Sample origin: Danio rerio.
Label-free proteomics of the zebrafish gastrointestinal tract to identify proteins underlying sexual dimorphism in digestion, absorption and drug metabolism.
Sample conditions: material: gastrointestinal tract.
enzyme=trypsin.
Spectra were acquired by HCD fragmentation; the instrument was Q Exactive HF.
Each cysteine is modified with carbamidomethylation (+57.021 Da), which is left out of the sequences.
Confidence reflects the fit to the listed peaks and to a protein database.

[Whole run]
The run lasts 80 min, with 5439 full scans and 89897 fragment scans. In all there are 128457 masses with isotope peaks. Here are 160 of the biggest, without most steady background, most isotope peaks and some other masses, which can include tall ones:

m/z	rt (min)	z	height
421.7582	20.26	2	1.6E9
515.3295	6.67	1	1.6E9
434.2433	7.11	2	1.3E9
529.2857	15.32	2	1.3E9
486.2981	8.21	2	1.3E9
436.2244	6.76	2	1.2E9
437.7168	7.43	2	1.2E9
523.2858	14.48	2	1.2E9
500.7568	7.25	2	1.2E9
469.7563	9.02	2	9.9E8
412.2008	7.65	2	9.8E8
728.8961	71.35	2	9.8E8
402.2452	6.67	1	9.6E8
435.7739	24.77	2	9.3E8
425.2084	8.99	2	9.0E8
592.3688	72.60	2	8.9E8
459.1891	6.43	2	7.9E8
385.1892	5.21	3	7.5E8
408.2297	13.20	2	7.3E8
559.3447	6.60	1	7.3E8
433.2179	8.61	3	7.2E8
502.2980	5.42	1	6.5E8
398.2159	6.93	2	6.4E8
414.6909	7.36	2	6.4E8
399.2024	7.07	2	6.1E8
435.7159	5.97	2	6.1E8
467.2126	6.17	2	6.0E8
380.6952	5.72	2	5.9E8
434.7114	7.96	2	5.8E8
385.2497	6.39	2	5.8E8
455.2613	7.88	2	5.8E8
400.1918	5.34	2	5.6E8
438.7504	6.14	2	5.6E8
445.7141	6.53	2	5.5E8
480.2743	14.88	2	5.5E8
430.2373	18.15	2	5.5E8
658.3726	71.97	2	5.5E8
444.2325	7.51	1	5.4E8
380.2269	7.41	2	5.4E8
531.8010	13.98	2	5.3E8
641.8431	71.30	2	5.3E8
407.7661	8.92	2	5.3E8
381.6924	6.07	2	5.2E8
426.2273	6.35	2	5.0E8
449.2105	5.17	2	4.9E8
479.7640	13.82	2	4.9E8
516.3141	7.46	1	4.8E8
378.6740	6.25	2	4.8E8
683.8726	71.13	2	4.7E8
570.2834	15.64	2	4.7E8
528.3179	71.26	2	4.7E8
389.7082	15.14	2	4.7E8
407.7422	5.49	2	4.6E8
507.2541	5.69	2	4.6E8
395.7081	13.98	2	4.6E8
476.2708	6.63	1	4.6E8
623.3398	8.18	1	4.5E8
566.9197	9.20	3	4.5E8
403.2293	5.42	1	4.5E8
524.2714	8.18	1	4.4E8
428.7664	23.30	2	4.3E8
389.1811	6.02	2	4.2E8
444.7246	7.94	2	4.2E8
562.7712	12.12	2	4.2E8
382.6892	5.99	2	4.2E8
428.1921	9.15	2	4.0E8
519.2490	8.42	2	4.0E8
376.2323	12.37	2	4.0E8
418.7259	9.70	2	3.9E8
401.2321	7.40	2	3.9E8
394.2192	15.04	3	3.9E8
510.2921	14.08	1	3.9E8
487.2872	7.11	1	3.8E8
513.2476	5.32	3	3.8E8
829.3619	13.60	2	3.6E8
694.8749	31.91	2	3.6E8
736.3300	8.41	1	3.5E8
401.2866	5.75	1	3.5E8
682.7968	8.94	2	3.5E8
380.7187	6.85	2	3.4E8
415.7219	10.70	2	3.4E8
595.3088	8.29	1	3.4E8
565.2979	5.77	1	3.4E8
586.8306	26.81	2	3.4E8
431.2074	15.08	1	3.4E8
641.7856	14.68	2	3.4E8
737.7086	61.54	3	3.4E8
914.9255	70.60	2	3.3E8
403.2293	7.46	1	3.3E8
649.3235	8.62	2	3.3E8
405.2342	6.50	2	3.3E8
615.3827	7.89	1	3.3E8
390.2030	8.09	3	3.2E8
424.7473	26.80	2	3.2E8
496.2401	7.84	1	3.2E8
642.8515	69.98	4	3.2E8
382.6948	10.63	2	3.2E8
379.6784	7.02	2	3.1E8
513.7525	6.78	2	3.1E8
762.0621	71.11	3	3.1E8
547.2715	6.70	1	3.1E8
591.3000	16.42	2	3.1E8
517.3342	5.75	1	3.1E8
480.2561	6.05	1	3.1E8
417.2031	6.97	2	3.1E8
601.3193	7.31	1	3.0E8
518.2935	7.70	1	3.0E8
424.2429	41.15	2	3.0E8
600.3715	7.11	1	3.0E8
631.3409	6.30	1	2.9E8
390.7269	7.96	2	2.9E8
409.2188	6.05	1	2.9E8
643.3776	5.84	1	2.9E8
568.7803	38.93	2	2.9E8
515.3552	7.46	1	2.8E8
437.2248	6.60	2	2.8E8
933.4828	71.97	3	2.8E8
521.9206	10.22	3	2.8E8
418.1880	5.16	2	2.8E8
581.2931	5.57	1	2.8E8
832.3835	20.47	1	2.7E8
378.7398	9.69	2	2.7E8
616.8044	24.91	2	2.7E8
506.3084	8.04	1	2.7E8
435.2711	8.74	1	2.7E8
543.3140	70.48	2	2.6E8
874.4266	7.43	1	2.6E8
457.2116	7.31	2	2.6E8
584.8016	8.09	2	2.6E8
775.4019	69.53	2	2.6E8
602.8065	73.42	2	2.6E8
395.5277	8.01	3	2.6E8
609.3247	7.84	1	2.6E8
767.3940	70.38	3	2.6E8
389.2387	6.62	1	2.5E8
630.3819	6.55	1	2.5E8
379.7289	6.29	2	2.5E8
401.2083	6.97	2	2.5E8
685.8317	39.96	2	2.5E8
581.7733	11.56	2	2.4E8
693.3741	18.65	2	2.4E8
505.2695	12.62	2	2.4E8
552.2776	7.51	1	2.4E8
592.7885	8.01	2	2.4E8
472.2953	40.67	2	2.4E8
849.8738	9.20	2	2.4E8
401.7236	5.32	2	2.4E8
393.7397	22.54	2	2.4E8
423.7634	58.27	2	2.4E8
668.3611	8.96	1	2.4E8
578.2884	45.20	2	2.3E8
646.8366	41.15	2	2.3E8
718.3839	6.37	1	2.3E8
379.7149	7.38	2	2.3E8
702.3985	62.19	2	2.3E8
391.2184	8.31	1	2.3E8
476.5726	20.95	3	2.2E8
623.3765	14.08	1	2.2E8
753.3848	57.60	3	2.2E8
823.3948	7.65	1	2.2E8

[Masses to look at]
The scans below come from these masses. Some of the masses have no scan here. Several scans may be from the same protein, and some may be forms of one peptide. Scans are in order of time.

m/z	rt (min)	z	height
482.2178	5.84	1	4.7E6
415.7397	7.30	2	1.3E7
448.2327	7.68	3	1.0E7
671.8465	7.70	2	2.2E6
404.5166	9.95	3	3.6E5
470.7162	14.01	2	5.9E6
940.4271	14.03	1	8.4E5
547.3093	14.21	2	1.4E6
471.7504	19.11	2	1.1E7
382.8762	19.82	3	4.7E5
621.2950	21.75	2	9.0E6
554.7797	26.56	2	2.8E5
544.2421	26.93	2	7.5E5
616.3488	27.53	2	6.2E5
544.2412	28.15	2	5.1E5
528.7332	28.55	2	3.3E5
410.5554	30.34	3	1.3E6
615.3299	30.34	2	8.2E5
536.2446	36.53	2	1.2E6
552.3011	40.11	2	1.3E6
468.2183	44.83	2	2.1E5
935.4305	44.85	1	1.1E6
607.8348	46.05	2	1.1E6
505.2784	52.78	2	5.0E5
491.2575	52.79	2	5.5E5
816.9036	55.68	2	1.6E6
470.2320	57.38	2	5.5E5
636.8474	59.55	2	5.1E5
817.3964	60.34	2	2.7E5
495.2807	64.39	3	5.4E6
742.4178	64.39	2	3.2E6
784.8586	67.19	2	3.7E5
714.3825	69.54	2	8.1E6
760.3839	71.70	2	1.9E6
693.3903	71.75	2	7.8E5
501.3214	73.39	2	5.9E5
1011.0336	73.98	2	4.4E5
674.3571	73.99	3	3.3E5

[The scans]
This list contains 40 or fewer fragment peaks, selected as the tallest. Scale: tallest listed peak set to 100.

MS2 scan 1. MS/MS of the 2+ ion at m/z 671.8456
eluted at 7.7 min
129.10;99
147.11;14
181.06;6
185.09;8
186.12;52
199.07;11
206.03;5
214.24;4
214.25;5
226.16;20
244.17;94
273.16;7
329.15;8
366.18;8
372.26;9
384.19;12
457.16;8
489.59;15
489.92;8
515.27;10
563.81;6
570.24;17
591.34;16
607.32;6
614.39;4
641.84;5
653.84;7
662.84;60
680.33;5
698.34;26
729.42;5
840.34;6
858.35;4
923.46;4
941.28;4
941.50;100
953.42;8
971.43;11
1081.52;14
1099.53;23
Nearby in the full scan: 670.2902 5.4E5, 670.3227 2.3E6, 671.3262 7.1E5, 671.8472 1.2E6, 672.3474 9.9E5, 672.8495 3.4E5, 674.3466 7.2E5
ID: ESGKPDDELKPK
Confidence: 0.99
Source protein: Tyrosine--tRNA ligase, cytoplasmic (yars1, Q6TGS6)
Labelled peaks: y8 941.50, y1-H2O 129.10, y2 244.17, precursor-H2O(2+) 662.84, GK internal 186.12, PDDELK internal 698.34, b10 1099.53, y2-H2O 226.16, PDDEL internal 570.24, b10-H2O 1081.52, y1 147.11, b4-H2O 384.19, b9 971.43, b2-H2O 199.07, y3 372.26, b9-H2O 953.42, PDDE internal 457.16, SGK internal 273.16, y10(2+) 563.81, y11(2+) 607.32, b8-H2O 840.34, y5 614.39, b8 858.35

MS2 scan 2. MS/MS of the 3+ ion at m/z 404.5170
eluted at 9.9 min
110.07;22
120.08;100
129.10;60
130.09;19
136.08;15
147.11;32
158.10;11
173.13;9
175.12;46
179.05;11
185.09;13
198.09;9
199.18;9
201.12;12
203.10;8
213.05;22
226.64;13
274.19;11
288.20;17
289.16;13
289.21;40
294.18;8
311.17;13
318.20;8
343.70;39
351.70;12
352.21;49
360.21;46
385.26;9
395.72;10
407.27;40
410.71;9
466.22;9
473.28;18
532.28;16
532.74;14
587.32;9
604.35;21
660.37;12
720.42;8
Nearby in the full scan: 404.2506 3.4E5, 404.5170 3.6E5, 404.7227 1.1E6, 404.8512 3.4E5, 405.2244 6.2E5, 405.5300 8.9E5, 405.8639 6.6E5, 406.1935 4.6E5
ID: FDECKEEVR
Confidence: 0.99
Source protein: Ran-specific GTPase-activating protein (ranbp1, Q6NWK3)
Labelled peaks: immonium F 120.08, y1 175.12, y4 532.28, y8(2+) 532.74, y5 660.37, y1-NH3 158.10, y2 274.19, y6(2+) 410.71, y7-H2O(2+) 466.22

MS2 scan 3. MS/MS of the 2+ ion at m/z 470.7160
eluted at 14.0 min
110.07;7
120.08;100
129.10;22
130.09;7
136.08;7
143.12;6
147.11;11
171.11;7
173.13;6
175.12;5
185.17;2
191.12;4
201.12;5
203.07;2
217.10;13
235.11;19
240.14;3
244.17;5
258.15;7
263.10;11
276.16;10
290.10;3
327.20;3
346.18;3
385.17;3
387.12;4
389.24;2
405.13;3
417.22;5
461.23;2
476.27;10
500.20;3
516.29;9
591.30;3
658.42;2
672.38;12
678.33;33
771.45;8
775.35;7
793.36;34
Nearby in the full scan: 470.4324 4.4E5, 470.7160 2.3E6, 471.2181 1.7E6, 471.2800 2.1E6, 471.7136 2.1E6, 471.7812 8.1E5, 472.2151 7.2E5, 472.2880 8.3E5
ID: FDSDSIEK
Confidence: 0.99
Source protein: Mesencephalic astrocyte-derived neurotrophic factor precursor (manf, Q08CA7)
Labelled peaks: immonium F 120.08, y7 793.36, y6 678.33, y1-H2O 129.10, a2 235.11, b2 263.10, y1 147.11, y4 476.27, y2 276.16, y2-H2O 258.15, y1-NH3 130.09, y7-H2O 775.35, SI-CO internal 173.13, SI internal 201.12, y5 591.30, DSDS internal 405.13, SDS internal 290.10, y3 389.24, DS internal 203.07
Likely interfering peptide: AVVGVVAGGGR/2 at m/z 471.28, with b2 171.11, y1 175.12, b4 327.20, y4 346.18, y5 417.22, y6 516.29, y8 672.38, y9 771.45

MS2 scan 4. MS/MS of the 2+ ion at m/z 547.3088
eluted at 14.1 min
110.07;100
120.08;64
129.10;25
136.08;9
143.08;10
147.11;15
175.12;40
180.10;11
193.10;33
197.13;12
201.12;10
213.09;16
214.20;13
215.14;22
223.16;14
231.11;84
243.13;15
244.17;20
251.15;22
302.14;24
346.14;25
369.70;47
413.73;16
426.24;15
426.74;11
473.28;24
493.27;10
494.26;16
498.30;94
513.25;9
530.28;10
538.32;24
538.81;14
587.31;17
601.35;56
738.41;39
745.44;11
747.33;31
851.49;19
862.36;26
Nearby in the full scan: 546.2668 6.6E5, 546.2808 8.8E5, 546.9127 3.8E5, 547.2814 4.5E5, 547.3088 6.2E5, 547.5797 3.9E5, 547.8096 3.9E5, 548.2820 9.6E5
ID: ELLHQAINR
Confidence: 0.99
Source protein: Tumor necrosis factor alpha-induced protein 8-like protein 1 (tnfaip8l1, Q7SZE8)
Labelled peaks: immonium H 110.07, y5 601.35, y6(2+) 369.70, y1 175.12, y6 738.41, y4 473.28, a2 215.14, y7 851.49, b2 243.13, y7(2+) 426.24, precursor-NH3(2+) 538.81, b4 493.27

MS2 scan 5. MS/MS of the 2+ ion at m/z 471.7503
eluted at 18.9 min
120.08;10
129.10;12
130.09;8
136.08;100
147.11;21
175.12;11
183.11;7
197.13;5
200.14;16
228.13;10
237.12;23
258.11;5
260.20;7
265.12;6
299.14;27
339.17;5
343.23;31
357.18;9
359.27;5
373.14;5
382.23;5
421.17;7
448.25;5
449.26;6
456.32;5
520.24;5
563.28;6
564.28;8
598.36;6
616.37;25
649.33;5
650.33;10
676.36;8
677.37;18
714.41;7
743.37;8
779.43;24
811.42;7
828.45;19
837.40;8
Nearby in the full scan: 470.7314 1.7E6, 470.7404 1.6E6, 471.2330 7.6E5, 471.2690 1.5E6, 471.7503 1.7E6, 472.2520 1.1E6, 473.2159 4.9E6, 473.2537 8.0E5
ID: YYEQVIK
Confidence: 0.98
Source protein: Tyrosine--tRNA ligase, cytoplasmic (yars1, Q6TGS6)
Labelled peaks: immonium Y 136.08, a2 299.14, y5 616.37, y6 779.43, y1 147.11, y1-H2O 129.10, y1-NH3 130.09, y2 260.20, YEQ internal 421.17, y5-H2O 598.36, EQ internal 258.11, y3 359.27, YEQV internal 520.24
Likely interfering peptide: INEEIPVK/2 at m/z 471.27, with b2 228.13, y3 343.23, b3 357.18, y4 456.32, y6 714.41, y7 828.45

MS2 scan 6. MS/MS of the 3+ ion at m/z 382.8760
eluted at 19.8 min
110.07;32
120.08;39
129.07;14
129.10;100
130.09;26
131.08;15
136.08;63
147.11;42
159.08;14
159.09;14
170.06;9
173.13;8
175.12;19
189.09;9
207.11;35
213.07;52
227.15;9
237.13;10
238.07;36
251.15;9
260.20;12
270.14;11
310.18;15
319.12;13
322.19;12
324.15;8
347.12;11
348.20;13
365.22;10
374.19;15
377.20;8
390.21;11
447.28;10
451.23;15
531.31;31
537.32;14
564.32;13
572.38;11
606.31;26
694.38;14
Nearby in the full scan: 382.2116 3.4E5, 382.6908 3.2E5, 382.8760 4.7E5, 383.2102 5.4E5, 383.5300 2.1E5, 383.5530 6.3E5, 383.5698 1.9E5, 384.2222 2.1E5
ID: no confident match

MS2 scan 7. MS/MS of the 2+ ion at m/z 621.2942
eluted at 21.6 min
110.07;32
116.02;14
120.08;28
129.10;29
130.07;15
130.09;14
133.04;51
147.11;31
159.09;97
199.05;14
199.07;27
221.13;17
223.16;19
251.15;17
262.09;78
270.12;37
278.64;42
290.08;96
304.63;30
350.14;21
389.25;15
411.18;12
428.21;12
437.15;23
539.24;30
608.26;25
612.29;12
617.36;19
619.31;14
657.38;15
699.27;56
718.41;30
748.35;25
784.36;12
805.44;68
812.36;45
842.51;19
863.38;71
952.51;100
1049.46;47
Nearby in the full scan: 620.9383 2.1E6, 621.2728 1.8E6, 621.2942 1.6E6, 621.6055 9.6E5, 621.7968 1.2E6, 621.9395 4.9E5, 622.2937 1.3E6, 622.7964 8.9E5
ID: CEFSTTNAAIK
Confidence: 0.99
Source protein: Saxitoxin and tetrodotoxin-binding protein 2 (LOC795897, A0A8M1QLM0)
Labelled peaks: y9 952.51, b2 290.08, a2 262.09, y8 805.44, a1 133.04, y1 147.11, y7 718.41, y1-H2O 129.10, immonium F 120.08, b3 437.15, y6 617.36, y1-NH3 130.09, precursor-H2O(2+) 612.29

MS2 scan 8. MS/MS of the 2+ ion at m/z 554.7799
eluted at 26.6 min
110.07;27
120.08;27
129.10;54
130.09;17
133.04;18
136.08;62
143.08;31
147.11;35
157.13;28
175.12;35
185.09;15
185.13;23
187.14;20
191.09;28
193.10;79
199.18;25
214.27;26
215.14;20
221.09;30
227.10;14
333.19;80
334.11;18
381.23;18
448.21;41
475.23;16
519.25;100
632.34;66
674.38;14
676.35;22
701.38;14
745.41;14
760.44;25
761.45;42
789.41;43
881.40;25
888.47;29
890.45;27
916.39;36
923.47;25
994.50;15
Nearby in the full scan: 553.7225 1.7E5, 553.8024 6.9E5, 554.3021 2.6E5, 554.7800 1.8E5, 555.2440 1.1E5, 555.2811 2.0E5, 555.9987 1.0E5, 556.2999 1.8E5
ID: GYVDEGVIEK
Confidence: 0.90
Source protein: Pseudouridylate synthase 1 homolog (pus1, F1QWW1)
Labelled peaks: a2 193.10, immonium Y 136.08, y1-H2O 129.10, y7 789.41, y1 147.11, b2 221.09, y8 888.47, y1-NH3 130.09, y6 674.38

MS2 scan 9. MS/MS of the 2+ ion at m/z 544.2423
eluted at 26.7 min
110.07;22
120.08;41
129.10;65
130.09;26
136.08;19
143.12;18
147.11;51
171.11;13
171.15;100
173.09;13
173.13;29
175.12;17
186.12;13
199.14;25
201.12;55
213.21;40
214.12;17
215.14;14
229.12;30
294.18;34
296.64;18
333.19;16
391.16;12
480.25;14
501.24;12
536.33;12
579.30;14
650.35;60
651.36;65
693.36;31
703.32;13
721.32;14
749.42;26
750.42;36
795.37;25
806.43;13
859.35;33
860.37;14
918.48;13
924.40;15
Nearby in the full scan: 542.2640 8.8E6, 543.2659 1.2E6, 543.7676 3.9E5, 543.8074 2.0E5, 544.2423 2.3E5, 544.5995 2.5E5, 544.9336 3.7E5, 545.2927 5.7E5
ID: VETDM(+15.99)YWK
Confidence: 0.90
Source protein: Saxitoxin and tetrodotoxin-binding protein 2 (LOC795897, A0A8M1QLM0)
Labelled peaks: y1-H2O 129.10, a2 201.12, y1 147.11, y6 859.35, b2 229.12, y1-NH3 130.09, y6-CH4SO 795.37, immonium Y 136.08, y2 333.19, y7-CH4SO 924.40

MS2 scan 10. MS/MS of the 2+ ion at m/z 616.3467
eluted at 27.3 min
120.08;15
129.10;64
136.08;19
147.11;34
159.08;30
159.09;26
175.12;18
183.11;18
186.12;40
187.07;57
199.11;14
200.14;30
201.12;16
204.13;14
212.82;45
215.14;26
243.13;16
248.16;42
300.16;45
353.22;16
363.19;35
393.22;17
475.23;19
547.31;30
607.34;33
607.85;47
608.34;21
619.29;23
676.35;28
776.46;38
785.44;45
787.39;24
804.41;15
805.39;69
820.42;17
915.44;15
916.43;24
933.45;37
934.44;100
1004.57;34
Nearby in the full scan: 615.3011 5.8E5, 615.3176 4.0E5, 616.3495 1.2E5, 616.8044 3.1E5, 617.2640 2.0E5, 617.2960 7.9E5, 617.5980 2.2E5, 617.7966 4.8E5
ID: QVDLSSVDLKK
Confidence: 0.90
Source protein: Mesencephalic astrocyte-derived neurotrophic factor precursor (manf, Q08CA7)
Labelled peaks: y1-H2O 129.10, precursor-NH3(2+) 607.85, y7 776.46, y9 1004.57, y1 147.11, precursor-H2O(2+) 607.34, a2 200.14
Likely interfering peptide: DAIEQEAIDTK/2 at m/z 616.80, with b2 187.07, y2 248.16, b3 300.16, y3 363.19, y5 547.31, y6 676.35, y7 804.41, y8 933.45

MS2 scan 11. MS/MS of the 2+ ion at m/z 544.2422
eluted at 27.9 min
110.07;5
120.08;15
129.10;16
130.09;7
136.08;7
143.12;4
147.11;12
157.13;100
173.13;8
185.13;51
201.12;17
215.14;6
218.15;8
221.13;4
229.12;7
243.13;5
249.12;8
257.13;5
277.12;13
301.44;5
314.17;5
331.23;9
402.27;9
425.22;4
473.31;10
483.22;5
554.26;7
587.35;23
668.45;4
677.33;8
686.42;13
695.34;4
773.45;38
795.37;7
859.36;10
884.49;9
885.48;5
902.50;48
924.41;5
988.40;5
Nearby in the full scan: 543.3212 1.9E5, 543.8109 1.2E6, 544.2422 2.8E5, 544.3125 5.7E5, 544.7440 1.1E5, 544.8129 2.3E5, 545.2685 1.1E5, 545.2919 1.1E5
Same precursor as scan 9. The peaks in common include scan 9's b2, y1 and y6.
ID: VETDM(+15.99)YWK
Confidence: 0.90
Source protein: Saxitoxin and tetrodotoxin-binding protein 2 (LOC795897, A0A8M1QLM0)
Labelled peaks: a2 201.12, y1-H2O 129.10, y1 147.11, y6 859.36, b2 229.12, immonium Y 136.08, y6-CH4SO 795.37, y1-NH3 130.09, y7-CH4SO 924.41, y7 988.40

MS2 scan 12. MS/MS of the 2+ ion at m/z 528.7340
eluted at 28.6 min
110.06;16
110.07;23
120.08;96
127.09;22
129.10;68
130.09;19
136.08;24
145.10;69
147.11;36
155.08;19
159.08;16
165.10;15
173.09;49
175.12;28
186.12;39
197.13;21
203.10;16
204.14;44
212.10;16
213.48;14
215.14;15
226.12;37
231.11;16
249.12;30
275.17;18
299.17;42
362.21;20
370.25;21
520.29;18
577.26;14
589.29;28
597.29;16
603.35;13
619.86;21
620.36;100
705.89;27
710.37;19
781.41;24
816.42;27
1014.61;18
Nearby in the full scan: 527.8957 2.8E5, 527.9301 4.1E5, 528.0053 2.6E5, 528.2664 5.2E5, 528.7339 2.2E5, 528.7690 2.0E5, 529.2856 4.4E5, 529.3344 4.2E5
ID: DCALCVYR
Confidence: 0.90
Source protein: Proenkephalin a (penka, A8E7S2)
Labelled peaks: y1 175.12, y6 781.41, immonium Y 136.08, y5 710.37, y4 597.29

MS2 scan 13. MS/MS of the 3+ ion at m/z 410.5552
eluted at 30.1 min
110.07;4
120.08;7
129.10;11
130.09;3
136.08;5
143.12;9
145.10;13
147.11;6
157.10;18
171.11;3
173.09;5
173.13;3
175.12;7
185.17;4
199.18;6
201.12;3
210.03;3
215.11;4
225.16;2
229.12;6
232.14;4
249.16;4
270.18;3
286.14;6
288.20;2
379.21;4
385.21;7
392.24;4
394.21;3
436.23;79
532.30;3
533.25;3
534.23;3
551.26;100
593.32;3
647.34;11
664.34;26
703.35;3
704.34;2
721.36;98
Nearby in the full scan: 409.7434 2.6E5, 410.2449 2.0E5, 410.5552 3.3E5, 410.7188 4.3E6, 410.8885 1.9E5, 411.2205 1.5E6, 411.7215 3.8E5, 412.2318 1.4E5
ID: VITEHDFQIK
Confidence: 0.60
Source protein: Ethanolamine kinase (chkb, Q1LXT9), if the peptide is right
Labelled peaks: y1-H2O 129.10, immonium F 120.08, y6-H2O(2+) 385.21, y1 147.11, a2 185.17, immonium H 110.07, y6(2+) 394.21, y1-NH3 130.09

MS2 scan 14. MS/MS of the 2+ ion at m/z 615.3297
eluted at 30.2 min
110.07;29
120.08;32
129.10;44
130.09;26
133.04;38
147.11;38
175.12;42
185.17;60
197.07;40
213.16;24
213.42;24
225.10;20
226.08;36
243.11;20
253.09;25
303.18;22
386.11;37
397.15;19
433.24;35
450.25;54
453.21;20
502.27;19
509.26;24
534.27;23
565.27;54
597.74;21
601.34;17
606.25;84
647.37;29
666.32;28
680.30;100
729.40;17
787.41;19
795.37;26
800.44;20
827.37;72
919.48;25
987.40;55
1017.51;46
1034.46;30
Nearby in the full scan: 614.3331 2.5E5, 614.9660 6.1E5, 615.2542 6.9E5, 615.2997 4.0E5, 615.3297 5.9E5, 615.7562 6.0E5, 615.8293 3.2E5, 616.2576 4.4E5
ID: VITEHDFQIK
Confidence: 0.90
Source protein: Ethanolamine kinase (chkb, Q1LXT9)
Labelled peaks: a2 185.17, y8 1017.51, y1-H2O 129.10, y1 147.11, immonium F 120.08, immonium H 110.07, y1-NH3 130.09, b2 213.16, y8(2+) 509.26, y6 787.41
Likely interfering peptide: HDLSVNEEGSQTISAQK/3 at m/z 614.97, with b2 253.09, y4 433.24, b4 453.21, y6 647.37, b6 666.32, b7 795.37

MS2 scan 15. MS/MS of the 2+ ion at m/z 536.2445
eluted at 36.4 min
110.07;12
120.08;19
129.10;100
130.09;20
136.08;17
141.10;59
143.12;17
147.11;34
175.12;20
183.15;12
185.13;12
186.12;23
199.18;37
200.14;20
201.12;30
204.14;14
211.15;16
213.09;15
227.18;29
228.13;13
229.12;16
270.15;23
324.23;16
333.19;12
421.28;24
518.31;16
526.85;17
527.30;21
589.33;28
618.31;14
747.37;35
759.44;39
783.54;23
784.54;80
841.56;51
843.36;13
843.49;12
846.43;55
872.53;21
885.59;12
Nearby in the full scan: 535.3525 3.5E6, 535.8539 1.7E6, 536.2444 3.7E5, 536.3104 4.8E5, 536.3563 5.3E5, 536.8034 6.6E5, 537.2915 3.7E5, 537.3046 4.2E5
Relative to scan 11, this peptide measures about 16.00 Da lighter. Recurring here: that scan's b2 and y1. Shifted by that mass: scan 11's y6 to 843.36.
ID: VETDMYWK
Confidence: 0.90
Source protein: Saxitoxin and tetrodotoxin-binding protein 2 (LOC795897, A0A8M1QLM0)
Labelled peaks: y1-H2O 129.10, y1 147.11, a2 201.12, y1-NH3 130.09, immonium Y 136.08, b2 229.12, y6 843.36, y2 333.19

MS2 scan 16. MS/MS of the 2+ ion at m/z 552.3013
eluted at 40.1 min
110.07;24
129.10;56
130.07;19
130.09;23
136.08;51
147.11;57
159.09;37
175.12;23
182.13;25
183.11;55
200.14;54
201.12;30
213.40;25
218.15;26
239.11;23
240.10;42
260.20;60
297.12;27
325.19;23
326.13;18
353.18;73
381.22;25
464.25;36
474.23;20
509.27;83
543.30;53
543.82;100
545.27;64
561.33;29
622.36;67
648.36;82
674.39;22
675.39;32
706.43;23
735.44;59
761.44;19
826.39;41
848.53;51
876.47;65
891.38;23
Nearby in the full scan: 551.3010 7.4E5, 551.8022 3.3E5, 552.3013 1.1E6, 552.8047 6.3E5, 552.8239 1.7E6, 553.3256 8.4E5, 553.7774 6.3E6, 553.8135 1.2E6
Compared with scan 10, this peptide measures about 128.09 Da lighter. The peaks in common include that scan's y1. Moved by the same mass: scan 10's y7 to 648.36 (y6 here), y9 to 876.47 (y8 here).
ID: QVDLSSVDLK
Confidence: 0.99
Source protein: Mesencephalic astrocyte-derived neurotrophic factor precursor (manf, Q08CA7)
Labelled peaks: y6 648.36, y8 876.47, y2 260.20, y1 147.11, y1-H2O 129.10, a2 200.14, precursor-H2O(2+) 543.30, b8-H2O 826.39, y5 561.33, y1-NH3 130.09, y7 761.44, b3-NH3 326.13

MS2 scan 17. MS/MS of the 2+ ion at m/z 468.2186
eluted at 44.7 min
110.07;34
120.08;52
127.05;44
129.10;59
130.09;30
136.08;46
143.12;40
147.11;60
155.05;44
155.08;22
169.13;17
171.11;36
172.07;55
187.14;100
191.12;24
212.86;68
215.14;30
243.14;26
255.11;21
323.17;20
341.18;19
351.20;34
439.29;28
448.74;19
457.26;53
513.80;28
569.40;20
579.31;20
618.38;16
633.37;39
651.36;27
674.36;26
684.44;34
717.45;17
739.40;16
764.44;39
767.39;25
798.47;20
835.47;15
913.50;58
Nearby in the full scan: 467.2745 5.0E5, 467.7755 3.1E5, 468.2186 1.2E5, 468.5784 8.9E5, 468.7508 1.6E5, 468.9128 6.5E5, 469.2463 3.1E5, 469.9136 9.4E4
ID: (-17.03)-QAECLGFK
Confidence: 0.90
Source protein: Saxitoxin and tetrodotoxin-binding protein 2 (LOC795897, A0A8M1QLM0)
Labelled peaks: y1 147.11, y1-H2O 129.10, immonium F 120.08, y3 351.20, y1-NH3 130.09, a2 155.08

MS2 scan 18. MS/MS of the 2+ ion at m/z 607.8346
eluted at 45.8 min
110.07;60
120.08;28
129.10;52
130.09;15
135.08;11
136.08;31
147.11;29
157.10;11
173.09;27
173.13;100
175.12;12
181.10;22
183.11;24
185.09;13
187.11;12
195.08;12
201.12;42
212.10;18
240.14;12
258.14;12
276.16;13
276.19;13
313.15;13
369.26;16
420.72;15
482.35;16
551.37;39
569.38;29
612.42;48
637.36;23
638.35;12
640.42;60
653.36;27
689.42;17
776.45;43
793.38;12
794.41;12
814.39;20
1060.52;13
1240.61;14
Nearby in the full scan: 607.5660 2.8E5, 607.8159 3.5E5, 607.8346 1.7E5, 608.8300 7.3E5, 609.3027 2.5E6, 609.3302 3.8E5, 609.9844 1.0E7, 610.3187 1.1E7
ID: (-17.03)-QVDLSSVDLKK
Confidence: 0.90
Source protein: Mesencephalic astrocyte-derived neurotrophic factor precursor (manf, Q08CA7)
Labelled peaks: y1-H2O 129.10, y7 776.45, y1 147.11, a2 183.11, y6 689.42, y1-NH3 130.09

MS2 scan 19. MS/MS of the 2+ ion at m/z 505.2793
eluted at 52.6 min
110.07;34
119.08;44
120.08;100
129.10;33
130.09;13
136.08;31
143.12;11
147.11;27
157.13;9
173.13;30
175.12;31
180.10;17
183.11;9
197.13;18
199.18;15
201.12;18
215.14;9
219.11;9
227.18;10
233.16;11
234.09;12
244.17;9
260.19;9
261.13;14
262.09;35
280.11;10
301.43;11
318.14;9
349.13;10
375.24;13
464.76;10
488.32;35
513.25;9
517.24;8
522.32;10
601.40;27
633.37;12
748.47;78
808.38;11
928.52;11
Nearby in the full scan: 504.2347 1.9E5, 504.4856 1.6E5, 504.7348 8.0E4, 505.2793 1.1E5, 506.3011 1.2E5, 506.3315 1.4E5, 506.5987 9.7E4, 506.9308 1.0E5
ID: TCFIILSR
Confidence: 0.60
Runners-up: M(+15.99)NFLTVLR, 0.40
Different peptides fit this precursor.
Source protein: Exportin-T (xpot, Q5SPJ8), if the peptide is right
Labelled peaks, assuming the first: immonium F 120.08, y6 748.47, y4 488.32, b2 262.09, y1 175.12, LS-CO internal 173.13, y5 601.40, LS internal 201.12, II-CO internal 199.18, y3 375.24, a2 234.09, II internal 227.18, LS-H2O internal 183.11

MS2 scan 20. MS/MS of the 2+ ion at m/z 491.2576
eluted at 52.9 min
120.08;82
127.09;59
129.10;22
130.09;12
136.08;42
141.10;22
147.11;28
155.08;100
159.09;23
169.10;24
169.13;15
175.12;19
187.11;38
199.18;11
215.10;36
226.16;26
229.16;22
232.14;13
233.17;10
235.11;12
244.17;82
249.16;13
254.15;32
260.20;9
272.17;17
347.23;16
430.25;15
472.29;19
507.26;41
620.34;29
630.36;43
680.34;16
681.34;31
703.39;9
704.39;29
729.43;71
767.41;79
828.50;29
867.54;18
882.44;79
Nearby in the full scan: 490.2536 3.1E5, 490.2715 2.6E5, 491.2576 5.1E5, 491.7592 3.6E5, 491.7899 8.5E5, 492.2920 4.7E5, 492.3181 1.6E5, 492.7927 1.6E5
ID: VDFLCSIK
Confidence: 0.99
Source protein: Solute carrier family 13 (Sodium-dependent dicarboxylate transporter), member 2 (slc13a2, Q6P3L2)
Labelled peaks: immonium F 120.08, y7 882.44, y6 767.41, y4 507.26, a2 187.11, b2 215.10, y5 620.34, y1 147.11, y1-H2O 129.10, y3 347.23, y1-NH3 130.09, y2 260.20
Likely interfering peptide: GPVVSLWPK/2 at m/z 491.79, with b2 155.08, y2 244.17, b3 254.15, y3 430.25, y5 630.36, y6 729.43, y7 828.50

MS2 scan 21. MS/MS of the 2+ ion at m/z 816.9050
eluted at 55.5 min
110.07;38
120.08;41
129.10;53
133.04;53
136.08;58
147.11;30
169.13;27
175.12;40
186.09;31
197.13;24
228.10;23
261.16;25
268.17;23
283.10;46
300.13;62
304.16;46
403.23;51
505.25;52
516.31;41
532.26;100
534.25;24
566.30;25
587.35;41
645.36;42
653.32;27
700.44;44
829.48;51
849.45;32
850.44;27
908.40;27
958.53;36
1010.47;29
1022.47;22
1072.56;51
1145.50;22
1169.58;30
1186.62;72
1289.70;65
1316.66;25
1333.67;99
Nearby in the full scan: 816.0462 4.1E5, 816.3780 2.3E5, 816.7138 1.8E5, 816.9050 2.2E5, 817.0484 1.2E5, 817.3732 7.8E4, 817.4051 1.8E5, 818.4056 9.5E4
ID: NGQFNNEELALVER
Confidence: 0.99
Source protein: Tumor necrosis factor alpha-induced protein 8-like protein 1 (tnfaip8l1, Q7SZE8)
Labelled peaks: y11 1333.67, y10 1186.62, b3 300.13, y3 403.23, y7 829.48, y9 1072.56, y2 304.16, b3-NH3 283.10, y6 700.44, immonium F 120.08, y5 587.35, y4 516.31, y1 175.12, y8 958.53, GQ internal 186.09, y10-NH3 1169.58, y11-NH3 1316.66

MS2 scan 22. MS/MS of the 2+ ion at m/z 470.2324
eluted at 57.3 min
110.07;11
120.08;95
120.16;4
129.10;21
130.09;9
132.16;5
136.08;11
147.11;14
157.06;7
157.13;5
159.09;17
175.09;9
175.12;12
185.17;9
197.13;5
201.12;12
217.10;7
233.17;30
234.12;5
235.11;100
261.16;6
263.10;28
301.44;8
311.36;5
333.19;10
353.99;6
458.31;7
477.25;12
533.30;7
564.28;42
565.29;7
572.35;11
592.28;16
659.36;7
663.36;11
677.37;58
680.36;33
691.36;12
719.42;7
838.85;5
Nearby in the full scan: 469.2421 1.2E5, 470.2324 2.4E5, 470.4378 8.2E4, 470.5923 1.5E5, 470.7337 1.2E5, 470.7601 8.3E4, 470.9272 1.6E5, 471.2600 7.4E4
ID: DFLSGSWK
Confidence: 0.98
Source protein: Ethanolamine kinase (chkb, Q1LXT9)
Labelled peaks: a2 235.11, immonium F 120.08, y6 677.37, y5 564.28, FL-CO internal 233.17, b2 263.10, y1-H2O 129.10, immonium W 159.09, y1 147.11, LS internal 201.12, y4 477.25, y2 333.19, y1-NH3 130.09, FL internal 261.16

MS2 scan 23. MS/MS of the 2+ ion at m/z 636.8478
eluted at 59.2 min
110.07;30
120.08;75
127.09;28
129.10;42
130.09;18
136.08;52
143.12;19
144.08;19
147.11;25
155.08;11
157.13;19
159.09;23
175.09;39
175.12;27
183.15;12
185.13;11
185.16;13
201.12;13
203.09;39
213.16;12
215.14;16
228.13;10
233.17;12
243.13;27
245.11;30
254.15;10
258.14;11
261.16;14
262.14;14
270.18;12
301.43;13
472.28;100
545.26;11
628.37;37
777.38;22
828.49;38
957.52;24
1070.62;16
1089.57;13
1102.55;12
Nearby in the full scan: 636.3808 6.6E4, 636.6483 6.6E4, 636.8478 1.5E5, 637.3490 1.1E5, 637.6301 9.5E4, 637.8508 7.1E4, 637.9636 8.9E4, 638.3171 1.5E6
ID: AMLESIGVPLDK
Confidence: 0.99
Source protein: Tyrosine--tRNA ligase, cytoplasmic (yars1, Q6TGS6)
Labelled peaks: y4 472.28, y1-H2O 129.10, a2 175.09, b2 203.09, y8 828.49, y6 628.37, y2-NH3 245.11, y1 147.11, y9 957.52, y1-NH3 130.09, y10 1070.62, y2 262.14, IGV internal 270.18, SIG internal 258.14, GVP internal 254.15

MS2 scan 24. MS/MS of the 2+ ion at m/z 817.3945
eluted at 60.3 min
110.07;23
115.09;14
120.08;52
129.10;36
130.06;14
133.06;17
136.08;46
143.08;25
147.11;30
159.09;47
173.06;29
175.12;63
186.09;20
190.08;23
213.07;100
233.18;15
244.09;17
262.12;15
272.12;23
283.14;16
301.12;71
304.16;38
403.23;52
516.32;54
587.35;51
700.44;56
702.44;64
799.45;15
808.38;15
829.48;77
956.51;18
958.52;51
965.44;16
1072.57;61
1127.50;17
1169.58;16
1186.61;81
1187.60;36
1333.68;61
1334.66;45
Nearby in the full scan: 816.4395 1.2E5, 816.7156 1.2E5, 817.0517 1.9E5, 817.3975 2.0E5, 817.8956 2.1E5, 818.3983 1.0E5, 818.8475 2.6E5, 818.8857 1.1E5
Compared with scan 21, this peptide measures about 0.98 Da heavier. Shared peaks include that scan's y4, y5, y6, y7, y8, y9, y10 and y11. Moved by the same mass: that scan's b3 to 301.12.
ID: N(+0.98)GQFNNEELALVER
Confidence: 0.98
Source protein: Tumor necrosis factor alpha-induced protein 8-like protein 1 (tnfaip8l1, Q7SZE8)
Labelled peaks: y10 1186.61, y7 829.48, b3 301.12, y1 175.12, y9 1072.57, y11 1333.68, y6 700.44, y4 516.32, immonium F 120.08, y3 403.23, y8 958.52, y5 587.35, y2 304.16, b2 173.06, GQ internal 186.09, NE internal 244.09, y10-NH3 1169.58, FN internal 262.12

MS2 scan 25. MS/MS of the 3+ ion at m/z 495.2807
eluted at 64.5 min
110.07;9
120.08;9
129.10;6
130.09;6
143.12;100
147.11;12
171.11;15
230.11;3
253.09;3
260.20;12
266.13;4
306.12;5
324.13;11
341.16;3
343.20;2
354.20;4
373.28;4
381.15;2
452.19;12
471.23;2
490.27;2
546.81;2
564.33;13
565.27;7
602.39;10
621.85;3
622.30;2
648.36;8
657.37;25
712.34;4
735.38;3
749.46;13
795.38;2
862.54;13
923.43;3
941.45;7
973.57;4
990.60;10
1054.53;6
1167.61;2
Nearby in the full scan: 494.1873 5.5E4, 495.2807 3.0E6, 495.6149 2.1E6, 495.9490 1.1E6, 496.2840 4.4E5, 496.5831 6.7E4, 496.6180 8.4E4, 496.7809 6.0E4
ID: GIADHQLFTQILK
Confidence: 0.99
Source protein: Saxitoxin and tetrodotoxin-binding protein 2 (LOC795897, A0A8M1QLM0)
Labelled peaks: a2 143.12, y11(2+) 657.37, b2 171.11, y7 862.54, y9(2+) 564.33, y6 749.46, ADHQ internal 452.19, y1 147.11, y2 260.20, ADH internal 324.13, y5 602.39, y8 990.60, immonium F 120.08, immonium H 110.07, y11-H2O(2+) 648.36, y1-H2O 129.10, y1-NH3 130.09, HQ internal 266.13, y8-NH3 973.57, y3 373.28, DH internal 253.09, TQ internal 230.11, y10(2+) 621.85, b7 735.38, QLFT internal 490.27, TQI internal 343.20, DHQ internal 381.15

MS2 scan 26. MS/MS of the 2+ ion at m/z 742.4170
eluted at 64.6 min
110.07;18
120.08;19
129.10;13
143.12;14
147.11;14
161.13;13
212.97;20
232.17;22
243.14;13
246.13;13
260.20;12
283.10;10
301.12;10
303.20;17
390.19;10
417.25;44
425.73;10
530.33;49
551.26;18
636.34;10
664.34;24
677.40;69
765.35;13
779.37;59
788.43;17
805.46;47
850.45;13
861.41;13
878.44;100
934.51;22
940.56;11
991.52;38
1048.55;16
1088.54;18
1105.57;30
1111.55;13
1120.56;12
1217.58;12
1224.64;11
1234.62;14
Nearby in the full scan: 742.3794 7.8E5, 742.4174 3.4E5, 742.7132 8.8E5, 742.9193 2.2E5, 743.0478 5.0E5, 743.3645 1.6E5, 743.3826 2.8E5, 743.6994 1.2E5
ID: GIADHQLFTQILK
Confidence: 0.90
Source protein: Saxitoxin and tetrodotoxin-binding protein 2 (LOC795897, A0A8M1QLM0)
Labelled peaks: immonium F 120.08, immonium H 110.07, y1 147.11, a2 143.12, y1-H2O 129.10, b10 1111.55, y2 260.20, b11 1224.64

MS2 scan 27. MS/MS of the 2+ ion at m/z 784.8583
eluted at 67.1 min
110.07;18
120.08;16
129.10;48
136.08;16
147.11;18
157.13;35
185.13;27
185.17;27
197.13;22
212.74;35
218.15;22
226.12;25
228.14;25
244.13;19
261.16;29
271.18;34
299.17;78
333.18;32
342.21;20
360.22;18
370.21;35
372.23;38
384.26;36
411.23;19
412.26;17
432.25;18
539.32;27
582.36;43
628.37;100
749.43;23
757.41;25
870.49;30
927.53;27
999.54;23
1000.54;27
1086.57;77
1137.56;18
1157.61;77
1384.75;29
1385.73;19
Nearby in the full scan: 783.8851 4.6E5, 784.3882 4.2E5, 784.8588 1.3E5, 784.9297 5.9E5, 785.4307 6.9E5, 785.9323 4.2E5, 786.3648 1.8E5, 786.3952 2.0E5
ID: EAACDCLFEIVNK
Confidence: 0.90
Source protein: Exportin-T (xpot, Q5SPJ8)
Labelled peaks: y1-H2O 129.10, y2 261.16, y6 749.43, y3-H2O 342.21, a3 244.13, y3 360.22, y1 147.11, y9 1137.56, immonium F 120.08

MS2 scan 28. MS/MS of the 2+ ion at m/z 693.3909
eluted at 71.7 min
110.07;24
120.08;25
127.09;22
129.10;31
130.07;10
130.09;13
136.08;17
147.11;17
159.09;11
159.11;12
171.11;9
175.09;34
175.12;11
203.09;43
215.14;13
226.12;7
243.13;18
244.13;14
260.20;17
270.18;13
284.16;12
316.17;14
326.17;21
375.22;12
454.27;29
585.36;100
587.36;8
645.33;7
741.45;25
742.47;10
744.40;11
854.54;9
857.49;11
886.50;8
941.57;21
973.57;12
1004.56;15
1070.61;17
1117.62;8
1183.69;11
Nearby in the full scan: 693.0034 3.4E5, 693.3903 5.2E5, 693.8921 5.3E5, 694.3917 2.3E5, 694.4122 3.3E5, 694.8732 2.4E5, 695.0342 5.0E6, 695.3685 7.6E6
Compared with scan 23, this peptide measures about 113.09 Da heavier. Recurring here: scan 23's b2. Moved by the same mass: scan 23's y1 to 260.20 (y2 here), y2 to 375.22 (y3 here), y4 to 585.36 (y5 here), y6 to 741.45 (y7 here), y8 to 941.57 (y9 here).
ID: AMLESIGVPLDKL
Confidence: 0.99
Source protein: Tyrosine--tRNA ligase, cytoplasmic (yars1, Q6TGS6)
Labelled peaks: y5 585.36, b2 203.09, a2 175.09, PLDK internal 454.27, y7 741.45, y9 941.57, PLD internal 326.17, LE internal 243.13, y2 260.20, y10 1070.61, b3 316.17, DK internal 244.13, LE-CO internal 215.14, IGV internal 270.18, y3 375.22, y11 1183.69, IG internal 171.11, y8 854.54, b6 645.33

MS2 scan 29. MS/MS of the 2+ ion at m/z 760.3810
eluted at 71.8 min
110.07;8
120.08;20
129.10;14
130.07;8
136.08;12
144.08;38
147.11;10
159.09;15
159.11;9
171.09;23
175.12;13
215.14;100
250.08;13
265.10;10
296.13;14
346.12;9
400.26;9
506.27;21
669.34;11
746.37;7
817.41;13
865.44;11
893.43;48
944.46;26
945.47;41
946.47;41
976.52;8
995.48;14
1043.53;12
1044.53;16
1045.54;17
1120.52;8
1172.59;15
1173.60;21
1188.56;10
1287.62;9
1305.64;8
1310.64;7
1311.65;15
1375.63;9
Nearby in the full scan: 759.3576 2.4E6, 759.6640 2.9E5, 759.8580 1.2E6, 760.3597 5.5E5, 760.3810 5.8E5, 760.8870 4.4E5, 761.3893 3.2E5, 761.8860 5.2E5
ID: VAHFFSGFPESVPV
Confidence: 0.60
Source protein: 3-ketoacyl-CoA thiolase, peroxisomal (acaa1, Q6GQN6), if the peptide is right
Labelled peaks: y2 215.14, b8 893.43, immonium F 120.08, a8 865.44, b11-H2O 1188.56, b12-H2O 1287.62, b12 1305.64, immonium H 110.07, b7 746.37

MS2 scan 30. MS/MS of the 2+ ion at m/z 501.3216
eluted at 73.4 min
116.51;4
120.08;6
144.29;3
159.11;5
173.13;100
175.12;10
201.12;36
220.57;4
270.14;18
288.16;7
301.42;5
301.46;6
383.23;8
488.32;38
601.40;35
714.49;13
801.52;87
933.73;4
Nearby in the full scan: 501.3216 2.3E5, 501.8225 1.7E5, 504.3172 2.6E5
ID: SLSLLSLLR
Confidence: 0.95
Source protein: Small nuclear ribonucleoprotein polypeptide A' (snrpa1, F1R300)
Labelled peaks: a2 173.13, y7 801.52, y4 488.32, b2 201.12, y5 601.40, b3-H2O 270.14, y6 714.49, y1 175.12, b4-H2O 383.23, b3 288.16

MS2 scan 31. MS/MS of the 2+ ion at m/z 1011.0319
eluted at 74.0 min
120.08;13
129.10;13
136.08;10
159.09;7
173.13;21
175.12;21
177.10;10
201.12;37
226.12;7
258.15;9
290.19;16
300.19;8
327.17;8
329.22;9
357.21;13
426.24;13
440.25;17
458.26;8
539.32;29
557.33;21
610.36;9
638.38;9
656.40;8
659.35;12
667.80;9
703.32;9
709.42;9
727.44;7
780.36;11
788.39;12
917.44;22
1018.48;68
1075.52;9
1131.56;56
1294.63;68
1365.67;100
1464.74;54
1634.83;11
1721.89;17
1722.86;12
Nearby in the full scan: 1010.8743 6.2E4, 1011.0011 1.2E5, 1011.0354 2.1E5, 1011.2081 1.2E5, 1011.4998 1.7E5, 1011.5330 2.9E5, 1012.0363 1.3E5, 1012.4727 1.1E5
ID: TVVSGLVAYITEEQLQDR
Confidence: 0.99
Source protein: Tyrosine--tRNA ligase, cytoplasmic (yars1, Q6TGS6)
Labelled peaks: y11 1365.67, y8 1018.48, y10 1294.63, y9 1131.56, y12 1464.74, b2 201.12, b6-H2O 539.32, y7 917.44, y1 175.12, b6 557.33, a2 173.13, y15 1721.89, b5-H2O 426.24, VSGL internal 357.21, y6 788.39, y5 659.35, y14 1634.83, immonium Y 136.08, b7-H2O 638.38, SGL internal 258.15, b8-H2O 709.42, b7 656.40, b3 300.19, b8 727.44

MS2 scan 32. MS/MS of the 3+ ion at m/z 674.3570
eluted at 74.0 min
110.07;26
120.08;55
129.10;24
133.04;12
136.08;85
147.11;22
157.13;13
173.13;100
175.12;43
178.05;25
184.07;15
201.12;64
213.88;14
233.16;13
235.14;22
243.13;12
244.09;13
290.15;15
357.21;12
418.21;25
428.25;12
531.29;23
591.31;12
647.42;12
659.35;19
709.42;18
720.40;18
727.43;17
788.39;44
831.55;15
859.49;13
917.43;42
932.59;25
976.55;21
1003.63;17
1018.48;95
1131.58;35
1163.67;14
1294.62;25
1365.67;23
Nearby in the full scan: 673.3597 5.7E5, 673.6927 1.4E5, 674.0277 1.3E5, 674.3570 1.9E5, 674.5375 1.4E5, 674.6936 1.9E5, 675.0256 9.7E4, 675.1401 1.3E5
The same neutral mass as scan 31, at another charge and at about the same time. Shared peaks include scan 31's y1, y5, y6, y7, y8, y9, y10 and y11.
ID: TVVSGLVAYITEEQLQDR
Confidence: 0.99
Source protein: Tyrosine--tRNA ligase, cytoplasmic (yars1, Q6TGS6)
Labelled peaks: a2 173.13, y8 1018.48, immonium Y 136.08, b2 201.12, y6 788.39, y1 175.12, y7 917.43, y9 1131.58, y3 418.21, y10 1294.62, y4 531.29, y11 1365.67, y5 659.35, b8-H2O 709.42, b8 727.43, y2 290.15, QD internal 244.09, VSGL internal 357.21

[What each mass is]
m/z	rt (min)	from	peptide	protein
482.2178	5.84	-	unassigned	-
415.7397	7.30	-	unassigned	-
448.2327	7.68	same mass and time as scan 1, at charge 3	ESGKPDDELKPK	yars1
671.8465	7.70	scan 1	ESGKPDDELKPK	yars1
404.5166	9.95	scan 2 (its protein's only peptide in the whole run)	FDECKEEVR	ranbp1 (rests on one peptide)
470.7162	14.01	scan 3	FDSDSIEK	manf
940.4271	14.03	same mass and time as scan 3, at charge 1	FDSDSIEK	manf
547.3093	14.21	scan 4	ELLHQAINR	tnfaip8l1
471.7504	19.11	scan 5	YYEQVIK	yars1
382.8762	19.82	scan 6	unassigned	-
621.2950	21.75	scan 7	CEFSTTNAAIK	Saxitoxin and tetrodotoxin-binding protein 2 (A0A8M1QLM0)
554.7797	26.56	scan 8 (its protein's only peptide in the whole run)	GYVDEGVIEK	pus1 (rests on one peptide)
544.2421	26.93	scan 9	VETDM(+15.99)YWK	Saxitoxin and tetrodotoxin-binding protein 2 (A0A8M1QLM0)
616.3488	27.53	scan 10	QVDLSSVDLKK	manf
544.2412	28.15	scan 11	VETDM(+15.99)YWK	Saxitoxin and tetrodotoxin-binding protein 2 (A0A8M1QLM0)
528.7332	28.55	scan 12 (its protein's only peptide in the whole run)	DCALCVYR	penka (rests on one peptide)
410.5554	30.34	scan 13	VITEHDFQIK (uncertain)	chkb, if the peptide is right
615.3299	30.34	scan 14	VITEHDFQIK	chkb
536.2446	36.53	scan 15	VETDMYWK	Saxitoxin and tetrodotoxin-binding protein 2 (A0A8M1QLM0)
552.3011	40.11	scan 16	QVDLSSVDLK	manf
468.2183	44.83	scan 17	(-17.03)-QAECLGFK	Saxitoxin and tetrodotoxin-binding protein 2 (A0A8M1QLM0)
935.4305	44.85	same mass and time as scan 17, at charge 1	(-17.03)-QAECLGFK	Saxitoxin and tetrodotoxin-binding protein 2 (A0A8M1QLM0)
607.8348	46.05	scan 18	(-17.03)-QVDLSSVDLKK	manf
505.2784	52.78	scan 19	TCFIILSR (uncertain)	xpot, if the peptide is right
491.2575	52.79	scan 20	VDFLCSIK	slc13a2
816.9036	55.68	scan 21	NGQFNNEELALVER	tnfaip8l1
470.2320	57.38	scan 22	DFLSGSWK	chkb
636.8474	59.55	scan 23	AMLESIGVPLDK	yars1
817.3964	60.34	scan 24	N(+0.98)GQFNNEELALVER	tnfaip8l1
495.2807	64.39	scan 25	GIADHQLFTQILK	Saxitoxin and tetrodotoxin-binding protein 2 (A0A8M1QLM0)
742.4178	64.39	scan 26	GIADHQLFTQILK	Saxitoxin and tetrodotoxin-binding protein 2 (A0A8M1QLM0)
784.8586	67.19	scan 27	EAACDCLFEIVNK	xpot
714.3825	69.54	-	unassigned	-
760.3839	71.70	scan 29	VAHFFSGFPESVPV (uncertain)	acaa1, if the peptide is right
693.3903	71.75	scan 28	AMLESIGVPLDKL	yars1
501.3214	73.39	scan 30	SLSLLSLLR	snrpa1
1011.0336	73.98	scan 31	TVVSGLVAYITEEQLQDR	yars1
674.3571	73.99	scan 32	TVVSGLVAYITEEQLQDR	yars1

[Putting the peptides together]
- Scans 1, 5, 23, 28, 31 and 32: 5 peptides of Tyrosine--tRNA ligase, cytoplasmic (yars1, Q6TGS6). These scans cover residues 96-115, 402-419 and 474-485 of its 529 residues.
- Scans 3, 10, 16 and 18: 3 peptides of Mesencephalic astrocyte-derived neurotrophic factor precursor (manf, Q08CA7). These scans cover residues 49-56 and 122-132 of its 180 residues.
- Scans 4, 21 and 24: 2 peptides of Tumor necrosis factor alpha-induced protein 8-like protein 1 (tnfaip8l1, Q7SZE8). These scans cover residues 76-89 and 125-133 of its 186 residues.
- Scans 7, 9, 11, 15, 17, 25 and 26: 4 peptides of Saxitoxin and tetrodotoxin-binding protein 2 (LOC795897, A0A8M1QLM0). These scans cover residues 44-56, 86-96 and 149-164 of its 190 residues.
- Scans 14 and 22: 2 peptides of Ethanolamine kinase (chkb, Q1LXT9). These scans cover residues 116-133 of its 451 residues. Scan 13 may belong here too.